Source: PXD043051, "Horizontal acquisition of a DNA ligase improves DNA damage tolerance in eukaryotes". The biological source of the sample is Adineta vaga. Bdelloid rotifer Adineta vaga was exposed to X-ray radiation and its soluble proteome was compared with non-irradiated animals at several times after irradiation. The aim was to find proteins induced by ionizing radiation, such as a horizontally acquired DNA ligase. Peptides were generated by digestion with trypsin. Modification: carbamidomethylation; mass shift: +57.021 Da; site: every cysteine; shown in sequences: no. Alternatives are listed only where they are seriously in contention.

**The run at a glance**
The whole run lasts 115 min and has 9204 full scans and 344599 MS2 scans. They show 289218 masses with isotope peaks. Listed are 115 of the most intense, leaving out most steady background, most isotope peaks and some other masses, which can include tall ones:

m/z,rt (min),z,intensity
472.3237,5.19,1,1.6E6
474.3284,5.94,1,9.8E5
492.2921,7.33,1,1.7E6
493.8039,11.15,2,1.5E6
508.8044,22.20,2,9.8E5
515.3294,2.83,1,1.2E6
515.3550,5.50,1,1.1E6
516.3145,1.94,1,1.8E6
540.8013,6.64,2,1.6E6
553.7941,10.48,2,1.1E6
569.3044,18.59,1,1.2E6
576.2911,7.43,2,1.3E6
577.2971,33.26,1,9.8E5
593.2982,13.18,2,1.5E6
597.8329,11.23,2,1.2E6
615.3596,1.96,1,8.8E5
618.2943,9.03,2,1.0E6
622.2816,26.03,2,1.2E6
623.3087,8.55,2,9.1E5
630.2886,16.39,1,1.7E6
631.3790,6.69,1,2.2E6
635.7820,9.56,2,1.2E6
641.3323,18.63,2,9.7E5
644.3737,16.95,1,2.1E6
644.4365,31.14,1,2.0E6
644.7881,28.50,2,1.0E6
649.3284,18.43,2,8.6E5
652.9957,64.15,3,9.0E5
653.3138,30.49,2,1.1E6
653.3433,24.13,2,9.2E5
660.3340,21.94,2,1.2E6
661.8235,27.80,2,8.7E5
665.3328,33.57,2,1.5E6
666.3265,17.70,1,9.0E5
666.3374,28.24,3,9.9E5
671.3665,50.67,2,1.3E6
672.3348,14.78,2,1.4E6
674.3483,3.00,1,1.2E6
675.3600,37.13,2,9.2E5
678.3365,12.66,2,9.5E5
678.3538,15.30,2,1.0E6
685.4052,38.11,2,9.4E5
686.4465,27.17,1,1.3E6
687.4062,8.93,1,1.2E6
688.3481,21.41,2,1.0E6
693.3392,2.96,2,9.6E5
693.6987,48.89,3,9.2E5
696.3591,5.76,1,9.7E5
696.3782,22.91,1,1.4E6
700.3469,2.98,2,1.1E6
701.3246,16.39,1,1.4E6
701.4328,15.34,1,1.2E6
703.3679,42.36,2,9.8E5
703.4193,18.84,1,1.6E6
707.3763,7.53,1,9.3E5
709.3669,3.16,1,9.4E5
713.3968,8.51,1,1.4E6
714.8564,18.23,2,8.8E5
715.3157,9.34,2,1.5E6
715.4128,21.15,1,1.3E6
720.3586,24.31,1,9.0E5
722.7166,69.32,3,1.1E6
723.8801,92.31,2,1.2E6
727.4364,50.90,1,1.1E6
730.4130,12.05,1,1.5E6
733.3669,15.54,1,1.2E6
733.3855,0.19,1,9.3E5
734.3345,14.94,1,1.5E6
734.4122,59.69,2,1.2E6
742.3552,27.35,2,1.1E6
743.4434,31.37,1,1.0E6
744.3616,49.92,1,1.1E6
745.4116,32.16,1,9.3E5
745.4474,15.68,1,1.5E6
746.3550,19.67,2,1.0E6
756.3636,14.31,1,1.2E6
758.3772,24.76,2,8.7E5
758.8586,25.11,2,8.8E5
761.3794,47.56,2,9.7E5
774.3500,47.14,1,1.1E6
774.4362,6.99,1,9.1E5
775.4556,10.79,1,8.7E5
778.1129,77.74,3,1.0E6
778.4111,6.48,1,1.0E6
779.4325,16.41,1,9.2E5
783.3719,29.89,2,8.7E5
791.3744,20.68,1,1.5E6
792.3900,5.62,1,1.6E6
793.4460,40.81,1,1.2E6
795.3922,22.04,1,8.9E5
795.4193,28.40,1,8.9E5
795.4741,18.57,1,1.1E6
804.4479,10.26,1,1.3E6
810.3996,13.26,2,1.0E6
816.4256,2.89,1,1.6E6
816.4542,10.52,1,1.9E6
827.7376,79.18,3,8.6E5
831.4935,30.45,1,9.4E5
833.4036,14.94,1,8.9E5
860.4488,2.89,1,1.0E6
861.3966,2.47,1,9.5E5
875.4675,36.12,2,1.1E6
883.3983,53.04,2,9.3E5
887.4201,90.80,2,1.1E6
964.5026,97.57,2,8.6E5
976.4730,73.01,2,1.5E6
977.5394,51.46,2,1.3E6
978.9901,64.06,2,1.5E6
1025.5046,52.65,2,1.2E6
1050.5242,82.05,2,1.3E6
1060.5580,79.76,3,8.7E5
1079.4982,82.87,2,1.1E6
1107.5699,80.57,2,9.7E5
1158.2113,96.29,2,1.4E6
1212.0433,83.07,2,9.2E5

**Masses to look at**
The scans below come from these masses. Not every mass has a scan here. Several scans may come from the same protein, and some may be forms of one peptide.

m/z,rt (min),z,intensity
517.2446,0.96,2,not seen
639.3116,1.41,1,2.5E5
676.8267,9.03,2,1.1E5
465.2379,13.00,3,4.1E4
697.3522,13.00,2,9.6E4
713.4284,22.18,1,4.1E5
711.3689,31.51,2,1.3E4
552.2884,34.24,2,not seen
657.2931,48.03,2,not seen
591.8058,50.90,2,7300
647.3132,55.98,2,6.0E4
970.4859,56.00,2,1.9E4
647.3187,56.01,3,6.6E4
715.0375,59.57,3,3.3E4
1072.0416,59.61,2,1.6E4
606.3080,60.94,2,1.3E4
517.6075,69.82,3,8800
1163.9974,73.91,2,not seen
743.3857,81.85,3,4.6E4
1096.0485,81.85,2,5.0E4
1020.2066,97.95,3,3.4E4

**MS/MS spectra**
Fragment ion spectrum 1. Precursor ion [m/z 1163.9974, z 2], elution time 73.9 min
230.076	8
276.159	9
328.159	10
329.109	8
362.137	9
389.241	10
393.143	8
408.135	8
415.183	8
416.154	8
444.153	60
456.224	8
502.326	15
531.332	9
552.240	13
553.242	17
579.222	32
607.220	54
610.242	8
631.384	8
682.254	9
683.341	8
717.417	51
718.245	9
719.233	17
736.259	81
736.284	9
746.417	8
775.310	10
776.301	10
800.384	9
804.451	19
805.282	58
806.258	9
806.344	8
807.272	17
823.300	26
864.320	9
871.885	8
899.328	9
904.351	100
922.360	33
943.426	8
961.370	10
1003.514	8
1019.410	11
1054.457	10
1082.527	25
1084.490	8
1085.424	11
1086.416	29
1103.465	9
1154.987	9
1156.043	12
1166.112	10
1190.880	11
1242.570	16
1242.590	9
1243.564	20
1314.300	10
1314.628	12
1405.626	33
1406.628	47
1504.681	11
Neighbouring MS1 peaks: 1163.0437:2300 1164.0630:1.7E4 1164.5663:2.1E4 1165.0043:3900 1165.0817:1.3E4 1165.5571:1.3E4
Fragment annotation:
| m/z | ion |
|---|---|
| 276.159 | y2 +EK |
| 389.241 | y3 +L |
| 502.326 | y4 +I |
| 717.417 | y6 +SQ |
| 804.451 | y7 +S |
Proposed peptide: SMNDYENIYDDYSSQILEK
Chance of being right: 80%
Not ruled out: something unlisted - 20%

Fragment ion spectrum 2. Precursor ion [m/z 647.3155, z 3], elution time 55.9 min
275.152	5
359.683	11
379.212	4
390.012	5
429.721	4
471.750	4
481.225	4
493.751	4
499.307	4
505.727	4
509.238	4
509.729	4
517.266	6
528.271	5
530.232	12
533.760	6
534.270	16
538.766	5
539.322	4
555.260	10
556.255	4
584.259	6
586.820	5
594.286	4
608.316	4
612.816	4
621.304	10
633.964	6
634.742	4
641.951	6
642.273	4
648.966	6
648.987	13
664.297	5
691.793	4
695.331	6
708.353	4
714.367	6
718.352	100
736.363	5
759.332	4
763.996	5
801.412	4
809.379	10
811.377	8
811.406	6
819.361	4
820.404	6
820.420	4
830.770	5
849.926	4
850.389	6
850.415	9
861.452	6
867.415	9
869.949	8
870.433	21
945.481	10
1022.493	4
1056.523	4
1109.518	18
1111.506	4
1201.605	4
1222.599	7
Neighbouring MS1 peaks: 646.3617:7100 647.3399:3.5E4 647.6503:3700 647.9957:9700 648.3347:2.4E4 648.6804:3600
Fragment annotation:
| m/z | ion |
|---|---|
| 534.270 | y4 |
| 621.304 | y5 +S |
| 718.352 | y6 +P |
| 359.683 | y6 2+ |
| 945.481 | y9 +GGL |
| 1201.605 | y11 +QQ |
| 820.404 | y15 2+ |
| 869.949 | y16 2+ +V |
| 608.316 | b6 |
| 867.415 | b8 +MQ |
| 1109.518 | b11 +QGG |
| 555.260 | b11 2+ |
| 1222.599 | b12 +L |
| 870.433 | y8-H2O |
| 1056.523 | y10-NH3 |
| 528.271 | y10-H2O 2+ |
| 811.406 | y15-H2O 2+ |
| 850.389 | b8-NH3 |
| 695.331 | b14-NH3 2+ |
Proposed peptide: SNVLGHMQQGGLPSPFDR
Chance of being right: 90%
Not ruled out: nothing close

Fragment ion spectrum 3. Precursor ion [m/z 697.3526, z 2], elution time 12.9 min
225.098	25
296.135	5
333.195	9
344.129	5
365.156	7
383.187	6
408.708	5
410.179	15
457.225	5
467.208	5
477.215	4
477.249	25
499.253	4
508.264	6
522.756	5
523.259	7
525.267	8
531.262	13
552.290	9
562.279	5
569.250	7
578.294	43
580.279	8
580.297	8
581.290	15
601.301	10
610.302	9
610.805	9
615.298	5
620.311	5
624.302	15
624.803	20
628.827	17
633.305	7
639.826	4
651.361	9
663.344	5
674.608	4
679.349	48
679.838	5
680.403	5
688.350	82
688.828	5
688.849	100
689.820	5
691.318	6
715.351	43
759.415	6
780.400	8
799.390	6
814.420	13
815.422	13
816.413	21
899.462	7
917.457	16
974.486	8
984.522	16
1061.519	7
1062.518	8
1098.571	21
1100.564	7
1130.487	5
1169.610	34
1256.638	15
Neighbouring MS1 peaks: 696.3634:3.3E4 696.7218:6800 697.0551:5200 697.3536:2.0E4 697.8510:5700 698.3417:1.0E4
Fragment annotation: no assignments
Proposed peptide: not identified

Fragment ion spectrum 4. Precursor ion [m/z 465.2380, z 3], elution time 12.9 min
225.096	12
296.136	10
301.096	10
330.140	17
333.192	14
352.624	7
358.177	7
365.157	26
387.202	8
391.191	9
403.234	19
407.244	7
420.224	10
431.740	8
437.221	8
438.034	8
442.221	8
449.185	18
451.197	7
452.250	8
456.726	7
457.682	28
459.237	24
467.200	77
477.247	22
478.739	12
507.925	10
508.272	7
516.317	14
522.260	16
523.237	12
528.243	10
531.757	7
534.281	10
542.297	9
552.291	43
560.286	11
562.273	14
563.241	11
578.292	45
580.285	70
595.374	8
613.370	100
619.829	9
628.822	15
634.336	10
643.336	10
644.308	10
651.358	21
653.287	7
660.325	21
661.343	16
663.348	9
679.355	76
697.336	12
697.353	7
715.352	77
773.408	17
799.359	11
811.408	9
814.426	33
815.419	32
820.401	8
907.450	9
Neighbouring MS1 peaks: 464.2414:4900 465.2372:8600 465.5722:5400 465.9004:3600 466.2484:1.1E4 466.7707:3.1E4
Fragment annotation:
| m/z | ion |
|---|---|
| 333.192 | y2 +WK |
| 420.224 | y3 +S |
| 477.247 | y4 +G |
| 578.292 | y5 +T |
| 715.352 | y6 +H |
| 358.177 | y6 2+ |
| 814.426 | y7 +V |
| 225.096 | b2 +H(+15.99)A |
| 296.136 | b3 +A |
| 467.200 | b5 +NG |
| 580.285 | b6 +L |
| 679.355 | b7 +V |
| 459.237 | b9 2+ +HT |
| 560.286 | y5-H2O |
| 697.336 | y6-H2O |
| 449.185 | b5-H2O |
| 562.273 | b6-H2O |
| 661.343 | b7-H2O |
| 478.739 | b10-H2O 2+ |
| 522.260 | b11-H2O 2+ |
| 552.291 | a6 |
| 651.358 | a7 |
| 697.353 | precursor 2+ |
Proposed peptide: H(+15.99)AANGLVHTGSWK
Chance of being right: 60%
Not ruled out: something unlisted - 40%

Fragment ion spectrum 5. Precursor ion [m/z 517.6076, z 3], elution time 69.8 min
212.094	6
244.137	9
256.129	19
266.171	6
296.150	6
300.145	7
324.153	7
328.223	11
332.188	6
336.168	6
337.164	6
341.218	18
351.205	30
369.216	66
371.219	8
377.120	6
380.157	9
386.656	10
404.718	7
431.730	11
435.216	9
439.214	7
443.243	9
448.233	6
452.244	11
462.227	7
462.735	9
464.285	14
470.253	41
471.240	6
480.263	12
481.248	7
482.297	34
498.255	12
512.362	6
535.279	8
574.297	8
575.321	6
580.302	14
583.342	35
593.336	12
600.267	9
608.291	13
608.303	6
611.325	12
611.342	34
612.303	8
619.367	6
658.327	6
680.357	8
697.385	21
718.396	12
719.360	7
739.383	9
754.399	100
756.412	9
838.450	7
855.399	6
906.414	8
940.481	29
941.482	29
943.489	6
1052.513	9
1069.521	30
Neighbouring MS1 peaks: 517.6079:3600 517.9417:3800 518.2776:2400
Fragment annotation:
| m/z | ion |
|---|---|
| 470.253 | y3 +WHK |
| 583.342 | y4 +L |
| 697.385 | y5 +N |
| 754.399 | y6 +G |
| 940.481 | y7 +W |
| 1069.521 | y8 +E |
| 256.129 | b3 +PGT |
| 369.216 | b4 +L |
| 482.297 | b5 +I |
| 611.342 | b6 +E |
| 452.244 | y3-H2O |
| 680.357 | y5-NH3 |
| 462.227 | y7-NH3 2+ |
| 1052.513 | y8-NH3 |
| 351.205 | b4-H2O |
| 464.285 | b5-H2O |
| 593.336 | b6-H2O |
| 341.218 | a4 |
| 328.223 | internal TLI |
| 471.240 | internal WGNL |
| 941.482 | y7 isotope |
Proposed peptide: PGTLIEWGNLWHK
Chance of being right: 99%
Not ruled out: nothing close

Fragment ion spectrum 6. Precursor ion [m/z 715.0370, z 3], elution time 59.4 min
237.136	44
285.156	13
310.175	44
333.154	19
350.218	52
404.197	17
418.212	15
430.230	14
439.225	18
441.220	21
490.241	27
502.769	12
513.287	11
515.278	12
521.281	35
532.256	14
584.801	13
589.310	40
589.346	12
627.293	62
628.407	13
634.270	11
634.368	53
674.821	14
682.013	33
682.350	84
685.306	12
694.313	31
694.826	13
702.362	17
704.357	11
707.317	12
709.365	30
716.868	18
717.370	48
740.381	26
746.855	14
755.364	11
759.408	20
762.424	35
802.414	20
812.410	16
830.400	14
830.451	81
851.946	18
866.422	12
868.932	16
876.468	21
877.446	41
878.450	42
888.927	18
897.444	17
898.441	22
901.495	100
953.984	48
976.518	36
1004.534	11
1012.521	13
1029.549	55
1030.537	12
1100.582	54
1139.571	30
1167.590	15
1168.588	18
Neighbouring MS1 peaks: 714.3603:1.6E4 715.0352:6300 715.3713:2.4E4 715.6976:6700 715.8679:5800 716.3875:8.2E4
Fragment annotation:
| m/z | ion |
|---|---|
| 310.175 | y2 +YK |
| 441.220 | y3 +M |
| 627.293 | y4 +W |
| 740.381 | y5 +I |
| 877.446 | y6 +H |
| 439.225 | y6 2+ |
| 868.932 | y13 2+ |
| 897.444 | y14 2+ +G |
| 953.984 | y15 2+ +I |
| 682.013 | y16 3+ +H |
| 237.136 | b2 +VH |
| 350.218 | b3 +I |
| 521.281 | b5 +GN |
| 702.362 | b12 2+ |
| 851.946 | b14 2+ +IW |
| 888.927 | y14-NH3 2+ |
| 709.365 | precursor-NH3 3+ |
| 285.156 | internal IGN |
| 878.450 | y6 isotope |
Proposed peptide: VHIGNVQNQYIHIWMYK
Chance of being right: 99%
Not ruled out: nothing close

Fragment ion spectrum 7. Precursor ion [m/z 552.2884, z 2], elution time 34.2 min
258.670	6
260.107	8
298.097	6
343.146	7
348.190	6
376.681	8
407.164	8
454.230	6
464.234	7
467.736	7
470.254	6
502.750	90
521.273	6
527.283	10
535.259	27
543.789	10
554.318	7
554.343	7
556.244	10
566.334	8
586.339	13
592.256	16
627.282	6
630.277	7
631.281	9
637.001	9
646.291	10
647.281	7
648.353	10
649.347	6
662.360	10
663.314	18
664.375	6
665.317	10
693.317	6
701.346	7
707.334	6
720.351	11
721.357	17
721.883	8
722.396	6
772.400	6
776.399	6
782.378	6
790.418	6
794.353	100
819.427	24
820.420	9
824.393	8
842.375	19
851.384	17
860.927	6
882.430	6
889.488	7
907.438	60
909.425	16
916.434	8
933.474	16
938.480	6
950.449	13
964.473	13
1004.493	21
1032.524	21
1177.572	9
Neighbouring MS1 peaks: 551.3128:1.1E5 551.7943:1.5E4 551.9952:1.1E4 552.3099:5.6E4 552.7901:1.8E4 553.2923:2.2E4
Fragment annotation:
| m/z | ion |
|---|---|
| 535.259 | y4 |
| 663.314 | y5 +Q |
| 794.353 | y6 +M |
| 907.438 | y7 +L |
| 454.230 | y7 2+ |
| 1004.493 | y8 +P |
| 502.750 | y8 2+ |
| 646.291 | y5-NH3 |
| 630.277 | internal PLMQC |
Proposed peptide: VPLMQCVEK
Chance of being right: 85%
Not ruled out: something unlisted - 15%

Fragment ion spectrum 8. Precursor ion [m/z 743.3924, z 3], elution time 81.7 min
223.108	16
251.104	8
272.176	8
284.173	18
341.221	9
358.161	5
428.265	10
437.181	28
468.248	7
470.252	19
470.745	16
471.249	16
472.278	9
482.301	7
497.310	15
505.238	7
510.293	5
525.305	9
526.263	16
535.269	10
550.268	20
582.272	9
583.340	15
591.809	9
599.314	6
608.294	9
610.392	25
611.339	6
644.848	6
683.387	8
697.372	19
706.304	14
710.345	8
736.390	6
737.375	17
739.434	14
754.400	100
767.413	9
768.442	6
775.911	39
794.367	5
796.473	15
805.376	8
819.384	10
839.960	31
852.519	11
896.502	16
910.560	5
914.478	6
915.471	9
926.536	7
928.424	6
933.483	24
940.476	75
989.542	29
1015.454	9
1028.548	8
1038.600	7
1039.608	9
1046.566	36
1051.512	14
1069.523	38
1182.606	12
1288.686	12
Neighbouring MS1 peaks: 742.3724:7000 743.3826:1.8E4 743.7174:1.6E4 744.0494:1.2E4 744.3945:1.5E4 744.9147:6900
Against scan 5, the neutral mass is about 677.35 Da heavier. The peaks in common include that scan's y3, y4, y5, y6, y7 and y8. Moved by the same mass: scan 5's b3 to 933.483 (b8 here), b4 to 1046.566 (b9 here), b6 to 1288.686 (b11 here).
Fragment annotation:
| m/z | ion |
|---|---|
| 284.173 | y2 +HK |
| 470.252 | y3 +W |
| 583.340 | y4 +L |
| 697.372 | y5 +N |
| 754.400 | y6 +G |
| 940.476 | y7 +W |
| 470.745 | y7 2+ |
| 1069.523 | y8 +E |
| 535.269 | y8 2+ |
| 1182.606 | y9 +I |
| 591.809 | y9 2+ |
| 775.911 | y13 2+ |
| 839.960 | y14 2+ +K |
| 896.502 | y15 2+ +L |
| 989.542 | y16 2+ +W |
| 251.104 | b2 +SY |
| 437.181 | b3 +W |
| 550.268 | b4 +L |
| 933.483 | b8 |
| 1046.566 | b9 +L |
| 1288.686 | b11 +IE |
| 644.848 | b11 2+ |
| 1051.512 | y8-H2O |
| 526.263 | y8-H2O 2+ |
| 915.471 | b8-H2O |
| 1028.548 | b9-H2O |
| 223.108 | a2 |
| 428.265 | internal WLK |
| 482.301 | internal PGTLI |
| 611.339 | internal PGTLIE |
| 471.249 | y7 2+ isotope |
Proposed peptide: SYWLKPGTLIEWGNLWHK
Chance of being right: 99%
Not ruled out: nothing close

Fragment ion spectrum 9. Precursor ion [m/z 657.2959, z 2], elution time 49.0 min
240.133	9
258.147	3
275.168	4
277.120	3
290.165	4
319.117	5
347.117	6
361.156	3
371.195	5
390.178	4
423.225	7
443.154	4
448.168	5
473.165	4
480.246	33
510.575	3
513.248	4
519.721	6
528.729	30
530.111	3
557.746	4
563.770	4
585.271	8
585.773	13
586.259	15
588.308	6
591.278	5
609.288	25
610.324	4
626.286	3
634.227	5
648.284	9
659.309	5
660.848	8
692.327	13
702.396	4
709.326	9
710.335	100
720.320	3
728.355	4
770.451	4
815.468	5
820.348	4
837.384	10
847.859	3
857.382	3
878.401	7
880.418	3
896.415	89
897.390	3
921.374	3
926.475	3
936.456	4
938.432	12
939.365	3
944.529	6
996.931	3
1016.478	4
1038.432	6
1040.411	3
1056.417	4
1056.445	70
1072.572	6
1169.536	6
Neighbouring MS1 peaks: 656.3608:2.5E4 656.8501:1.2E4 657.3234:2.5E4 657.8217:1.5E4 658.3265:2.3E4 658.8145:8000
Fragment annotation:
| m/z | ion |
|---|---|
| 423.225 | y3 +FEK |
| 480.246 | y4 +G |
| 609.288 | y5 +E |
| 710.335 | y6 +T |
| 896.415 | y7 +W |
| 1056.445 | y8 +C |
| 528.729 | y8 2+ |
| 1169.536 | y9 +I |
| 585.271 | y9 2+ |
| 258.147 | b3 +GSI |
| 1038.432 | b9 |
| 591.278 | y5-H2O |
| 692.327 | y6-H2O |
| 878.401 | y7-H2O |
| 519.721 | y8-H2O 2+ |
| 240.133 | b3-H2O |
| 648.284 | precursor-H2O 2+ |
| 277.120 | internal FE |
| 347.117 | internal CW |
| 361.156 | internal SIC |
| 448.168 | internal CWT |
Proposed peptide: GSICWTEGFEK
Chance of being right: 99%
Not ruled out: nothing close

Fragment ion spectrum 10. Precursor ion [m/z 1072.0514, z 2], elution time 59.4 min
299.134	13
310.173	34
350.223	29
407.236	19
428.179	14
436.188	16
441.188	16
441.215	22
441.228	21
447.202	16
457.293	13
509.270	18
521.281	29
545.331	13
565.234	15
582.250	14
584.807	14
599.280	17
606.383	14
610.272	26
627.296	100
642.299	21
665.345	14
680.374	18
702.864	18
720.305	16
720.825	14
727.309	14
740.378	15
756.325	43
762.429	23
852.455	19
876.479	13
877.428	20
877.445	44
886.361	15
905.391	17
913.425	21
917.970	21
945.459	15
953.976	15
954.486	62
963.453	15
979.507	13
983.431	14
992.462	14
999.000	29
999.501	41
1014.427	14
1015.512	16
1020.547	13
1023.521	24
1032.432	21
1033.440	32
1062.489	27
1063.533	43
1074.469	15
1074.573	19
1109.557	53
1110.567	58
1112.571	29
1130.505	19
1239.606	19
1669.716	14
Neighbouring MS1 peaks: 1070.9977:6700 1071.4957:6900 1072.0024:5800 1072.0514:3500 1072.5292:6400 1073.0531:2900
The same neutral mass as scan 6, at another charge and at about the same time. The peaks in common include scan 6's b3, b5, y2, y3, y4, y5, y6 and y15 2+.
Fragment annotation:
| m/z | ion |
|---|---|
| 310.173 | y2 +YK |
| 441.215 | y3 +M |
| 627.296 | y4 +W |
| 740.378 | y5 +I |
| 877.445 | y6 +H |
| 953.976 | y15 2+ |
| 350.223 | b3 +VHI |
| 407.236 | b4 +G |
| 521.281 | b5 +N |
| 999.000 | b16 2+ |
| 610.272 | y4-NH3 |
| 945.459 | y15-NH3 2+ |
| 1063.533 | precursor-NH3 2+ |
| 999.501 | b16 2+ isotope |
Proposed peptide: VHIGNVQNQYIHIWMYK
Chance of being right: 99%
Not ruled out: nothing close

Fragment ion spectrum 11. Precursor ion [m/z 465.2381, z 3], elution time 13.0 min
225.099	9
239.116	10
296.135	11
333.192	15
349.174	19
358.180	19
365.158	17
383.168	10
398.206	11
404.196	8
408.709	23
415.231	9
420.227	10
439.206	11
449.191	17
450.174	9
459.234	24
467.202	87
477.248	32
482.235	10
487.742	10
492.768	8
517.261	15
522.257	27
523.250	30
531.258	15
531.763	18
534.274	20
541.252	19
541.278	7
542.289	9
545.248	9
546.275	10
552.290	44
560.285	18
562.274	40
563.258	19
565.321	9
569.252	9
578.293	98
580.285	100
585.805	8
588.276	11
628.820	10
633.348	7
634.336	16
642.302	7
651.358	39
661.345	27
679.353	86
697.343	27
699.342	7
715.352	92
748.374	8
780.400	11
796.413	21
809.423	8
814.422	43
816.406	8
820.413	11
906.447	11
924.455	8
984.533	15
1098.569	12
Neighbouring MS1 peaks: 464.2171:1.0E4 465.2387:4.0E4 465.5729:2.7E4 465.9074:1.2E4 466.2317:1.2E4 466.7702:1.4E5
Fragment annotation:
| m/z | ion |
|---|---|
| 333.192 | y2 +WK |
| 420.227 | y3 +S |
| 477.248 | y4 +G |
| 578.293 | y5 +T |
| 715.352 | y6 +H |
| 358.180 | y6 2+ |
| 814.422 | y7 +V |
| 984.533 | y9 +GL |
| 492.768 | y9 2+ |
| 1098.569 | y10 +N |
| 225.099 | b2 +H(+15.99)A |
| 296.135 | b3 +A |
| 467.202 | b5 +NG |
| 580.285 | b6 +L |
| 679.353 | b7 +V |
| 816.406 | b8 +H |
| 408.709 | b8 2+ |
| 459.234 | b9 2+ +T |
| 487.742 | b10 2+ +G |
| 531.258 | b11 2+ +S |
| 560.285 | y5-H2O |
| 697.343 | y6-H2O |
| 349.174 | y6-H2O 2+ |
| 796.413 | y7-H2O |
| 541.278 | y10-NH3 2+ |
| 449.191 | b5-H2O |
| 450.174 | b5-NH3 |
| 562.274 | b6-H2O |
| 563.258 | b6-NH3 |
| 661.345 | b7-H2O |
| 522.257 | b11-H2O 2+ |
| 439.206 | a5 |
| 552.290 | a6 |
| 651.358 | a7 |
| 239.116 | internal HT |
| 383.168 | internal HTGS |
| 531.763 | b11 2+ isotope |
Proposed peptide: H(+15.99)AANGLVHTGSWK
Chance of being right: 70%
Not ruled out: something unlisted - 30%

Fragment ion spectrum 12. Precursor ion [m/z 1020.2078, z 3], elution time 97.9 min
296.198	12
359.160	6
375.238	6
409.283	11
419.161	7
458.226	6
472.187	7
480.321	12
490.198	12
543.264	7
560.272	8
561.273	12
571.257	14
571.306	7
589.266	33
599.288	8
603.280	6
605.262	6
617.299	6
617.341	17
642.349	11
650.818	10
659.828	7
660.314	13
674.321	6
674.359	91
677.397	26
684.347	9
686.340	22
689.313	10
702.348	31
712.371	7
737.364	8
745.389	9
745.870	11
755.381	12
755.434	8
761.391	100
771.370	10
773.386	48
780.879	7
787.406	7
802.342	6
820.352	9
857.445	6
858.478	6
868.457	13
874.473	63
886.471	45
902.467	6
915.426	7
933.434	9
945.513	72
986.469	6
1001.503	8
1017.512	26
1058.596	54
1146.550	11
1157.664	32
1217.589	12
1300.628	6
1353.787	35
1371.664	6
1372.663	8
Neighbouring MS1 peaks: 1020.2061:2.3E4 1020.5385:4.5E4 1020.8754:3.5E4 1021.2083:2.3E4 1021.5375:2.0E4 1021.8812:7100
Fragment annotation:
| m/z | ion |
|---|---|
| 375.238 | y3 +TVR |
| 617.341 | y5 +NQ |
| 674.359 | y6 +G |
| 761.391 | y7 +S |
| 874.473 | y8 +I |
| 945.513 | y9 +A |
| 1058.596 | y10 +I |
| 1157.664 | y11 +V |
| 1353.787 | y13 +PV |
| 677.397 | y13 2+ |
| 419.161 | b4 |
| 490.198 | b5 +A |
| 589.266 | b6 +V |
| 702.348 | b7 +L |
| 773.386 | b8 +A |
| 886.471 | b9 +L |
| 1017.512 | b10 +M |
| 1146.550 | b11 +E |
| 1217.589 | b12 +A |
| 857.445 | y8-NH3 |
| 472.187 | b5-H2O |
| 571.257 | b6-H2O |
| 755.381 | b8-H2O |
| 868.457 | b9-H2O |
| 1300.628 | b13-H2O |
| 1371.664 | b14-H2O |
| 561.273 | a6 |
| 745.389 | a8 |
| 858.478 | a9 |
| 296.198 | internal PVV |
| 409.283 | internal PVVI |
| 480.321 | internal PVVIA |
| 1372.663 | b14-H2O isotope |
Proposed peptide: MGTEAVLALMEATATSQPVVIAISGNQTVR
Chance of being right: 50%
Not ruled out: MGTEAVLALMEATATSQPVVIALSGNQTVR - 50%

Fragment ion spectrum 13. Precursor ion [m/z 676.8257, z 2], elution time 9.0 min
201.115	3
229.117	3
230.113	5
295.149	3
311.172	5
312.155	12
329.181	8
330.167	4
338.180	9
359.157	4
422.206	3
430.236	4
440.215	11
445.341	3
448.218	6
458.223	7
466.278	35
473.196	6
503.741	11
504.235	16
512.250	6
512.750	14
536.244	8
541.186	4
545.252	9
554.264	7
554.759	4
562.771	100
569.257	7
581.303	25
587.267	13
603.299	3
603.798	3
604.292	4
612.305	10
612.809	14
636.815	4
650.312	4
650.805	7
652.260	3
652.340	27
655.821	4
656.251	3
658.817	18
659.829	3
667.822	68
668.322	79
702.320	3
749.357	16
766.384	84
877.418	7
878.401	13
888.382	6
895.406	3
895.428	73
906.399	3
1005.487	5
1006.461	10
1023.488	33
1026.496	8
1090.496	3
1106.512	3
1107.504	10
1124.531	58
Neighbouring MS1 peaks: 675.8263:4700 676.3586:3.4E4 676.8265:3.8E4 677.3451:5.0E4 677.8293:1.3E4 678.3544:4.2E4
Fragment annotation:
| m/z | ion |
|---|---|
| 466.278 | y3 +K(+27.99)YK |
| 581.303 | y4 +D |
| 652.340 | y5 +A |
| 766.384 | y6 +N |
| 895.406 | y7 +E |
| 448.218 | y7 2+ |
| 1023.488 | y8 +Q |
| 512.250 | y8 2+ |
| 1124.531 | y9 +T |
| 562.771 | y9 2+ |
| 612.305 | y10 2+ +V |
| 229.117 | b2 +EV |
| 330.167 | b3 +T |
| 458.223 | b4 +Q |
| 587.267 | b5 +E |
| 749.357 | y6-NH3 |
| 877.418 | y7-H2O |
| 878.401 | y7-NH3 |
| 1005.487 | y8-H2O |
| 1006.461 | y8-NH3 |
| 503.741 | y8-NH3 2+ |
| 1106.512 | y9-H2O |
| 1107.504 | y9-NH3 |
| 554.264 | y9-NH3 2+ |
| 603.299 | y10-H2O 2+ |
| 603.798 | y10-NH3 2+ |
| 312.155 | b3-H2O |
| 440.215 | b4-H2O |
| 569.257 | b5-H2O |
| 430.236 | a4 |
| 667.822 | precursor-H2O 2+ |
| 668.322 | precursor-NH3 2+ |
| 359.157 | internal TQE |
| 612.809 | y10 2+ isotope |
Proposed peptide: EVTQENADK(+27.99)YK
Chance of being right: 40%
Not ruled out: EVTQENADKYK(+27.99) - 10%; something unlisted - 50%

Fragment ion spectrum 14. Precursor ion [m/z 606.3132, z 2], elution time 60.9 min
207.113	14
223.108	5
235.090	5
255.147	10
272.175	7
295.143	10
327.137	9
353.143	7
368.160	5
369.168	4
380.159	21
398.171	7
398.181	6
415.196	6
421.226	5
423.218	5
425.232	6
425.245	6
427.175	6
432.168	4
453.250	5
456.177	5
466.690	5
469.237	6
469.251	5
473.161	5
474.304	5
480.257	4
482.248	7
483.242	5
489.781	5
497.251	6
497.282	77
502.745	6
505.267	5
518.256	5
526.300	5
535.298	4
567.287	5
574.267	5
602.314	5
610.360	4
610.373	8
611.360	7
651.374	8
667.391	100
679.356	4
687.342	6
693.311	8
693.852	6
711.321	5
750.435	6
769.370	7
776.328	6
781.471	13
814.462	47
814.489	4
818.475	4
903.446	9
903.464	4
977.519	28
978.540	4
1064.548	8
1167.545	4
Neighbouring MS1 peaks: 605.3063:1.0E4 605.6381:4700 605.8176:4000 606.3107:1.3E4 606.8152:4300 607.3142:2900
Fragment annotation:
| m/z | ion |
|---|---|
| 272.175 | y2 +PR |
| 497.282 | y4 +PQ |
| 610.373 | y5 +I |
| 667.391 | y6 +G |
| 814.462 | y7 +F |
| 977.519 | y8 +Y |
| 1064.548 | y9 +S |
| 398.171 | b3 +FSY |
| 255.147 | y2-NH3 |
| 480.257 | y4-NH3 |
| 380.159 | b3-H2O |
| 207.113 | a2 |
| 368.160 | internal YFG |
Proposed peptide: FSYFGIPQPR
Chance of being right: 99%
Not ruled out: nothing close

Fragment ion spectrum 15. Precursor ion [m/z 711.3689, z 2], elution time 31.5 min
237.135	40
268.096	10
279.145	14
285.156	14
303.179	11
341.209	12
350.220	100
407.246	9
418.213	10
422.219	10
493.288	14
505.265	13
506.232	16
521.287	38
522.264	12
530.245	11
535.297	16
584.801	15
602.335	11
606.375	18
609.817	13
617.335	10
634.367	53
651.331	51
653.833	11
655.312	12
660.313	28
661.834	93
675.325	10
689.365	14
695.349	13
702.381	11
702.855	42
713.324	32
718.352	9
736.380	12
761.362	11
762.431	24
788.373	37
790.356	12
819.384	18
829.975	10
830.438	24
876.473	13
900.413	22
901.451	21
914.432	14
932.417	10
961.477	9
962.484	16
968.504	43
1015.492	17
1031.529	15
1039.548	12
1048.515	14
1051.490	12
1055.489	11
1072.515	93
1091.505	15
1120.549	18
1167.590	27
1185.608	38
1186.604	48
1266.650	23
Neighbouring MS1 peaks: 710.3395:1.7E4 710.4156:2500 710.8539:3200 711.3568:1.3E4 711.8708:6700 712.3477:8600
Compared with scan 10, the neutral mass is about 721.36 Da lighter. The peaks in common include scan 10's b3, b4 and b5.
Fragment annotation:
| m/z | ion |
|---|---|
| 901.451 | y7 |
| 1015.492 | y8 +N |
| 1072.515 | y9 +G |
| 1185.608 | y10 +I |
| 661.834 | y11 2+ +H |
| 237.135 | b2 +VH |
| 350.220 | b3 +I |
| 407.246 | b4 +G |
| 521.287 | b5 +N |
| 1266.650 | b11 |
| 1055.489 | y9-NH3 |
| 584.801 | y10-NH3 2+ |
| 602.335 | b6-H2O |
| 493.288 | a5 |
| 702.855 | precursor-NH3 2+ |
| 285.156 | internal IGN |
| 1186.604 | y10 isotope |
Proposed peptide: VHIGNVQNQYIH
Chance of being right: 99%
Not ruled out: nothing close

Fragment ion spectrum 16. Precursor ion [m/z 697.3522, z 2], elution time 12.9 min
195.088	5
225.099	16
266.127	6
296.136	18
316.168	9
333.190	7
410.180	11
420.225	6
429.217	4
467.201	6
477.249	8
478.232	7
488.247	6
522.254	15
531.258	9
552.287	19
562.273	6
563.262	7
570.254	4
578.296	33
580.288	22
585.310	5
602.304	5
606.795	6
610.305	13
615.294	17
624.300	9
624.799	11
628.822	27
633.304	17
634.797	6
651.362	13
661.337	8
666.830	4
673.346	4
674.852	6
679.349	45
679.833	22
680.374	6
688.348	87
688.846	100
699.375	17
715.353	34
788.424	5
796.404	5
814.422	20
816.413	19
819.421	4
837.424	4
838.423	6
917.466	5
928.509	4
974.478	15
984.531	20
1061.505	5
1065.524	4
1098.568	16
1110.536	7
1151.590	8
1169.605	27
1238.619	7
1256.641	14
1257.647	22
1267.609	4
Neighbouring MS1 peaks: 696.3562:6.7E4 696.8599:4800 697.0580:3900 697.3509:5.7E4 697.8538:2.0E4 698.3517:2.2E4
Fragment annotation: no assignments
Proposed peptide: unassigned

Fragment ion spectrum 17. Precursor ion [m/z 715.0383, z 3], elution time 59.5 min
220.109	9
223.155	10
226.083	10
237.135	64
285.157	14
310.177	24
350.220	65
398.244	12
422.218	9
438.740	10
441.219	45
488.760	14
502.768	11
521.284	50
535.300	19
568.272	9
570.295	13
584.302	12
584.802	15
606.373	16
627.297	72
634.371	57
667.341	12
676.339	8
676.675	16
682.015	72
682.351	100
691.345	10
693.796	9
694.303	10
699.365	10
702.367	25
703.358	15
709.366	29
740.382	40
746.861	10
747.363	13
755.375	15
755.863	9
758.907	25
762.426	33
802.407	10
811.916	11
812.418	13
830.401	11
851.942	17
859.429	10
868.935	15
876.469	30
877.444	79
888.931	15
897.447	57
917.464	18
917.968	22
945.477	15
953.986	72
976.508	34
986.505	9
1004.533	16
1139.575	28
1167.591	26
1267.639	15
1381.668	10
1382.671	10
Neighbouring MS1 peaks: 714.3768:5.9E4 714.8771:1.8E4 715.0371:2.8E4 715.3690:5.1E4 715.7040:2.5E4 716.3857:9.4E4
The same precursor as scan 6 and at about the same time. Recurring here: scan 6's y3, y4, y5, y6, y13 2+, y14 2+, y15 2+ and y16 3+.
Fragment annotation:
| m/z | ion |
|---|---|
| 310.177 | y2 +YK |
| 441.219 | y3 +M |
| 627.297 | y4 +W |
| 740.382 | y5 +I |
| 877.444 | y6 +H |
| 811.916 | y12 2+ |
| 868.935 | y13 2+ +N |
| 897.447 | y14 2+ +G |
| 953.986 | y15 2+ +I |
| 682.015 | y16 3+ +H |
| 237.135 | b2 +VH |
| 350.220 | b3 +I |
| 521.284 | b5 +GN |
| 702.367 | b12 2+ |
| 758.907 | b13 2+ +I |
| 851.942 | b14 2+ +W |
| 917.464 | b15 2+ +M |
| 888.931 | y14-NH3 2+ |
| 945.477 | y15-NH3 2+ |
| 709.366 | precursor-NH3 3+ |
| 285.157 | internal IGN |
| 422.218 | internal HIGN |
| 568.272 | internal HIWM |
| 682.351 | y16 3+ isotope |
| 812.418 | y12 2+ isotope |
| 917.968 | b15 2+ isotope |
Proposed peptide: VHIGNVQNQYIHIWMYK
Chance of being right: 80%
Not ruled out: VHIGNVQQNYIHIWMYK - 15%

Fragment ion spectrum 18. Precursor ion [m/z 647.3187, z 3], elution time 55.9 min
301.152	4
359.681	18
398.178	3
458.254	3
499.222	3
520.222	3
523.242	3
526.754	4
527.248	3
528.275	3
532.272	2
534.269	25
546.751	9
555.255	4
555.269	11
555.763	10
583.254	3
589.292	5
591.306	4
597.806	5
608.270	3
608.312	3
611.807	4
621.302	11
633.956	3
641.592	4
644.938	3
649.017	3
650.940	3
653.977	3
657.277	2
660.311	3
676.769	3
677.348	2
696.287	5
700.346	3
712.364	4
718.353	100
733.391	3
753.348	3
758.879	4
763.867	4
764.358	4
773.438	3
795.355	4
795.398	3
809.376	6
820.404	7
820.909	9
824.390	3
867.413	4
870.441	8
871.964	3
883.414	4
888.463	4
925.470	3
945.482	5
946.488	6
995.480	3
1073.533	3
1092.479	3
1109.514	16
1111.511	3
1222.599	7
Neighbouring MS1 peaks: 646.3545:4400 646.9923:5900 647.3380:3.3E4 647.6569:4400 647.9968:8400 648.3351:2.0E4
Same precursor as scan 2 and at about the same time. The peaks in common include scan 2's b11 2+, b12, y4, y5, y6, y6 2+, y9 and y15 2+.
Fragment annotation:
| m/z | ion |
|---|---|
| 534.269 | y4 |
| 621.302 | y5 +S |
| 718.353 | y6 +P |
| 359.681 | y6 2+ |
| 888.463 | y8 +GL |
| 945.482 | y9 +G |
| 1073.533 | y10 +Q |
| 763.867 | y14 2+ |
| 820.404 | y15 2+ +L |
| 301.152 | b3 +SNV |
| 608.312 | b6 +LGH |
| 867.413 | b8 +MQ |
| 995.480 | b9 +Q |
| 526.754 | b10 2+ +G |
| 1109.514 | b11 +G |
| 555.255 | b11 2+ |
| 1222.599 | b12 +L |
| 611.807 | b12 2+ |
| 883.414 | b17 2+ |
| 700.346 | y6-H2O |
| 870.441 | y8-H2O |
| 528.275 | y10-H2O 2+ |
| 1092.479 | b11-NH3 |
| 546.751 | b11-NH3 2+ |
| 820.909 | y15 2+ isotope |
Proposed peptide: SNVLGHMQQGGLPSPFDR
Chance of being right: 99%
Not ruled out: nothing close

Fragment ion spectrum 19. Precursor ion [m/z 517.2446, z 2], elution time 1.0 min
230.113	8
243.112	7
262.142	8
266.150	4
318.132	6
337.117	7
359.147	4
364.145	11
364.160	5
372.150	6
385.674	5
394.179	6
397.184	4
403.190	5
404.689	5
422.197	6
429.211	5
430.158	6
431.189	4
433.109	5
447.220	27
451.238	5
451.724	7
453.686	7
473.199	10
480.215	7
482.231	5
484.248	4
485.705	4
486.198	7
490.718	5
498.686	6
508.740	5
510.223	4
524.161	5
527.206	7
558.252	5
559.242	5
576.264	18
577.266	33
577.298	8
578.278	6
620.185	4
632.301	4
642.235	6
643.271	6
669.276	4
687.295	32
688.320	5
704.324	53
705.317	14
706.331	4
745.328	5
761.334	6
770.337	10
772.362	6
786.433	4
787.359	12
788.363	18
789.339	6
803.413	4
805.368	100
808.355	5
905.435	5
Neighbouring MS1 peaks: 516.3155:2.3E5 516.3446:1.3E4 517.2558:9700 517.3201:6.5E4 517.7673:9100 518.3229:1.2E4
Fragment annotation:
| m/z | ion |
|---|---|
| 262.142 | y2 +DK |
| 447.220 | y4 +NA |
| 576.264 | y5 +E |
| 704.324 | y6 +Q |
| 805.368 | y7 +T |
| 403.190 | y7 2+ |
| 772.362 | b7 |
| 429.211 | y4-H2O |
| 558.252 | y5-H2O |
| 559.242 | y5-NH3 |
| 687.295 | y6-NH3 |
| 787.359 | y7-H2O |
| 394.179 | y7-H2O 2+ |
| 508.740 | precursor-NH3 2+ |
| 230.113 | internal TQ |
| 372.150 | internal QEN |
| 430.158 | internal ENAD |
| 473.199 | internal TQEN |
Proposed peptide: EVTQENADK
Chance of being right: 85%
Not ruled out: something unlisted - 15%

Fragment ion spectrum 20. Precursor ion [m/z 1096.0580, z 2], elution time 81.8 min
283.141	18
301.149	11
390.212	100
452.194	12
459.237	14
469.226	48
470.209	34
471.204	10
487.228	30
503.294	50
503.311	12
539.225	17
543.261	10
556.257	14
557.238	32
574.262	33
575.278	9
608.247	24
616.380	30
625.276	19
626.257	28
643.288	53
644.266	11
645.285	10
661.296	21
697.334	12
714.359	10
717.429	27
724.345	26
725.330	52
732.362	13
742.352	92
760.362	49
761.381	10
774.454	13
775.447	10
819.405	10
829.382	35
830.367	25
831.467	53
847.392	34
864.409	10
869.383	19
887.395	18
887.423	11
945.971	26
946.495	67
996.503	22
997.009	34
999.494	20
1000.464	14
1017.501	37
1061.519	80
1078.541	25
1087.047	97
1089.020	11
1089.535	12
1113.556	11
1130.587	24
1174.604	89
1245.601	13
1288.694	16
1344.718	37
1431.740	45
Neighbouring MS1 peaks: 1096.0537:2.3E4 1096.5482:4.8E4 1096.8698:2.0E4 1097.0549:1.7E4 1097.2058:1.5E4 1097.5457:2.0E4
Fragment annotation:
| m/z | ion |
|---|---|
| 390.212 | y4 |
| 503.294 | y5 +I |
| 616.380 | y6 +I |
| 717.429 | y7 +T |
| 774.454 | y8 +G |
| 831.467 | y9 +G |
| 946.495 | y10 +D |
| 1061.519 | y11 +D |
| 1174.604 | y12 +L |
| 1344.718 | y14 +GI |
| 1431.740 | y15 +S |
| 945.971 | y19 2+ |
| 996.503 | y20 2+ +T |
| 301.149 | b3 +QAT |
| 487.228 | b4 +W |
| 574.262 | b5 +S |
| 661.296 | b6 +S |
| 760.362 | b7 +V |
| 847.392 | b8 +S |
| 1017.501 | b10 +GI |
| 1130.587 | b11 +L |
| 1245.601 | b12 +D |
| 283.141 | b3-H2O |
| 469.226 | b4-H2O |
| 470.209 | b4-NH3 |
| 556.257 | b5-H2O |
| 557.238 | b5-NH3 |
| 643.288 | b6-H2O |
| 644.266 | b6-NH3 |
| 742.352 | b7-H2O |
| 829.382 | b8-H2O |
| 830.367 | b8-NH3 |
| 887.395 | b9-NH3 |
| 999.494 | b10-H2O |
| 1000.464 | b10-NH3 |
| 1113.556 | b11-NH3 |
| 459.237 | a4 |
| 732.362 | a7 |
| 819.405 | a8 |
| 1087.047 | precursor-H2O 2+ |
| 997.009 | y20 2+ isotope |
Proposed peptide: QATWSSVSGILDDGGTIIGSAR
Chance of being right: 99%
Not ruled out: nothing close

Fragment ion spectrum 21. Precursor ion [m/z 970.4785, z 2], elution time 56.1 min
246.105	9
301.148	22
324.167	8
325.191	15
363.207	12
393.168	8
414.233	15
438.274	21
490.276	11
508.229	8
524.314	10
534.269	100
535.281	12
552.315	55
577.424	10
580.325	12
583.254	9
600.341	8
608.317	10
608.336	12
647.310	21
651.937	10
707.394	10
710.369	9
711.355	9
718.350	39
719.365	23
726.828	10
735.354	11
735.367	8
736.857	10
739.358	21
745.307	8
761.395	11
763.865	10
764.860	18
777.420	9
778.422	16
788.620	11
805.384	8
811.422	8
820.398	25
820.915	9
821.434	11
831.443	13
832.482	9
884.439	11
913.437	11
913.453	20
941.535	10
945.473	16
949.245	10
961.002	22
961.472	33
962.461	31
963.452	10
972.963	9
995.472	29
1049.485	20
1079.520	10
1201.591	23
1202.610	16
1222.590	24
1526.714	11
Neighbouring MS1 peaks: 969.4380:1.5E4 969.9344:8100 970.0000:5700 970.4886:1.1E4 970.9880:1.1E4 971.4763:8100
Same neutral mass as scan 18, in a different charge state and at about the same time. Recurring here: that scan's b6, b9, b12, y4, y6, y9, y14 2+ and y15 2+.
Fragment annotation:
| m/z | ion |
|---|---|
| 534.269 | y4 |
| 718.350 | y6 +PS |
| 831.443 | y7 +L |
| 945.473 | y9 +GG |
| 1201.591 | y11 +QQ |
| 735.354 | y13 2+ +HM |
| 1526.714 | y14 +G |
| 763.865 | y14 2+ |
| 820.398 | y15 2+ +L |
| 301.148 | b3 +SNV |
| 414.233 | b4 +L |
| 608.317 | b6 +GH |
| 739.358 | b7 +M |
| 995.472 | b9 +QQ |
| 1222.590 | b12 +GGL |
| 726.828 | y13-NH3 2+ |
| 711.355 | a7 |
| 961.472 | precursor-H2O 2+ |
Proposed peptide: SNVLGHMQQGGLPSPFDR
Chance of being right: 99%
Not ruled out: nothing close

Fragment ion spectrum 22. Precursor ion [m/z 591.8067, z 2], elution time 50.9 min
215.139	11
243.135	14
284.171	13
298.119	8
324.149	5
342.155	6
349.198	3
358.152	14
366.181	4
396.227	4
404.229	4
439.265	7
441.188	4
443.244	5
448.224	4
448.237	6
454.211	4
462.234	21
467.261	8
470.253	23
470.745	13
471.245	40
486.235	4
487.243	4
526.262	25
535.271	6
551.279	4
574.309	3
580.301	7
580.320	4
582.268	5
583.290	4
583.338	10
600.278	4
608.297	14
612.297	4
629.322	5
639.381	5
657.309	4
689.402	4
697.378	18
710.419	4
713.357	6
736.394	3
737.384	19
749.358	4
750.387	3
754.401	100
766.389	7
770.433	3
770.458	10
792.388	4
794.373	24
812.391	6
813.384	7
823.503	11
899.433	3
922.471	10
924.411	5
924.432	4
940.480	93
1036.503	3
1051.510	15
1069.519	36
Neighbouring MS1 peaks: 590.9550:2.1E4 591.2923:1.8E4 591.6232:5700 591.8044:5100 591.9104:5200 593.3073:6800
Compared with scan 5, this peptide measures about 368.20 Da lighter. Shared peaks include that scan's y3, y4, y5, y6, y7 and y8. Shifted by that mass: that scan's b6 to 243.135 (b2 here).
Fragment annotation:
| m/z | ion |
|---|---|
| 284.171 | y2 +HK |
| 470.253 | y3 +W |
| 583.338 | y4 +L |
| 697.378 | y5 +N |
| 349.198 | y5 2+ |
| 754.401 | y6 +G |
| 940.480 | y7 +W |
| 470.745 | y7 2+ |
| 1069.519 | y8 +E |
| 535.271 | y8 2+ |
| 243.135 | b2 +IE |
| 486.235 | b4 +WG |
| 600.278 | b5 +N |
| 713.357 | b6 +L |
| 899.433 | b7 +W |
| 1036.503 | b8 +H |
| 737.384 | y6-NH3 |
| 462.234 | y7-NH3 2+ |
| 1051.510 | y8-H2O |
| 526.262 | y8-H2O 2+ |
| 582.268 | b5-H2O |
| 215.139 | a2 |
| 583.290 | precursor-NH3 2+ |
| 324.149 | internal WH |
| 358.152 | internal WGN |
Proposed peptide: IEWGNLWHK
Chance of being right: 99%
Not ruled out: nothing close

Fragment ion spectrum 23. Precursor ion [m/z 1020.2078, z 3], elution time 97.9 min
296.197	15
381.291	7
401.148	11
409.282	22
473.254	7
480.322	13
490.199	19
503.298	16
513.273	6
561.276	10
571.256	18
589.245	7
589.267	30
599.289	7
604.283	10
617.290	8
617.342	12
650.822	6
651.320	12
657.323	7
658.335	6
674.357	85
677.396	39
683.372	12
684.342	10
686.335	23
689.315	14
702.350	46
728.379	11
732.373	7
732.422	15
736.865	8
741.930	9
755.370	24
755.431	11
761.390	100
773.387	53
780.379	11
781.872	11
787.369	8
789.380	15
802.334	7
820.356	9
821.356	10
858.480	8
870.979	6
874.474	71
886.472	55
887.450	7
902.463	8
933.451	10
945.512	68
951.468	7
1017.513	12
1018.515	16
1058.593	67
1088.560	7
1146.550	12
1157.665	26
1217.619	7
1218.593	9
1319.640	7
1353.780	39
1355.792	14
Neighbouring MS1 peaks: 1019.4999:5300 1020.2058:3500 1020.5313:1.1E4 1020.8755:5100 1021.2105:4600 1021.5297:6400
Fragment annotation:
| m/z | ion |
|---|---|
| 503.298 | y4 |
| 617.342 | y5 +N |
| 674.357 | y6 +G |
| 761.390 | y7 +S |
| 874.474 | y8 +I |
| 945.512 | y9 +A |
| 473.254 | y9 2+ |
| 1058.593 | y10 +I |
| 1157.665 | y11 +V |
| 1353.780 | y13 +PV |
| 677.396 | y13 2+ |
| 870.979 | y17 2+ |
| 490.199 | b5 |
| 589.267 | b6 +V |
| 702.350 | b7 +L |
| 773.387 | b8 +A |
| 886.472 | b9 +L |
| 1017.513 | b10 +M |
| 1146.550 | b11 +E |
| 732.422 | y14-H2O 2+ |
| 401.148 | b4-H2O |
| 571.256 | b6-H2O |
| 684.342 | b7-H2O |
| 755.370 | b8-H2O |
| 858.480 | a9 |
| 296.197 | internal PVV |
| 409.282 | internal PVVI |
| 480.322 | internal PVVIA |
Proposed peptide: MGTEAVLALMEATATSQPVVIAISGNQTVR
Chance of being right: 50%
Not ruled out: MGTEAVLALMEATATSQPVVIALSGNQTVR - 50%

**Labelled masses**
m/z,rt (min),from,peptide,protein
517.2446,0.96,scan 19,EVTQENADK,a variant or close relative of 6-phosphofructokinase (A0A815ZF07)
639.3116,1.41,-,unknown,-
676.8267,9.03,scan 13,EVTQENADK(+27.99)YK (only a guess),"a variant or close relative of 6-phosphofructokinase (A0A815ZF07), if the peptide is right"
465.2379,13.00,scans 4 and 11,H(+15.99)AANGLVHTGSWK (uncertain),"6-phosphofructokinase (A0A815ZF07), if the peptide is right"
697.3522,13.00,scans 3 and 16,unknown,-
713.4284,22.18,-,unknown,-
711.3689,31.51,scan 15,VHIGNVQNQYIH,a variant or close relative of 6-phosphofructokinase (A0A815ZF07)
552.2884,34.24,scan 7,VPLMQCVEK,a variant or close relative of 6-phosphofructokinase (A0A815ZF07)
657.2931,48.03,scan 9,GSICWTEGFEK,a variant or close relative of 6-phosphofructokinase (A0A815ZF07)
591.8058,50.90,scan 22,IEWGNLWHK,6-phosphofructokinase (A0A815ZF07)
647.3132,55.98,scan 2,SNVLGHMQQGGLPSPFDR,a variant or close relative of 6-phosphofructokinase (A0A815ZF07)
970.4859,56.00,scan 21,SNVLGHMQQGGLPSPFDR,a variant or close relative of 6-phosphofructokinase (A0A815ZF07)
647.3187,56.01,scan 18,SNVLGHMQQGGLPSPFDR,a variant or close relative of 6-phosphofructokinase (A0A815ZF07)
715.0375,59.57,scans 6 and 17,VHIGNVQNQYIHIWMYK,a variant or close relative of 6-phosphofructokinase (A0A815ZF07)
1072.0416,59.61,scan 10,VHIGNVQNQYIHIWMYK,a variant or close relative of 6-phosphofructokinase (A0A815ZF07)
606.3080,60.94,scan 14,FSYFGIPQPR,6-phosphofructokinase (A0A815ZF07)
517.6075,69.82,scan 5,PGTLIEWGNLWHK,6-phosphofructokinase (A0A815ZF07)
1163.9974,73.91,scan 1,SMNDYENIYDDYSSQILEK (uncertain),"a variant or close relative of 6-phosphofructokinase (A0A815ZF07), if the peptide is right"
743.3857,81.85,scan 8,SYWLKPGTLIEWGNLWHK,6-phosphofructokinase (A0A815ZF07)
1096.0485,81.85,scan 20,QATWSSVSGILDDGGTIIGSAR,a variant or close relative of 6-phosphofructokinase (A0A815ZF07)
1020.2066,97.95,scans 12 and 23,MGTEAVLALMEATATSQPVVIAISGNQTVR (I or L uncertain),a variant or close relative of 6-phosphofructokinase (A0A815ZF07)

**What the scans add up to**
- Scans 2, 5, 6, 7, 8, 9, 10, 12, 14, 15, 18, 19, 20, 21, 22 and 23: 12 peptides of 6-phosphofructokinase (XAT740_LOCUS45604, A0A815ZF07, Adineta ricciae) or of its close relatives. Scans 1, 4, 11, 13 and 17 may belong here too.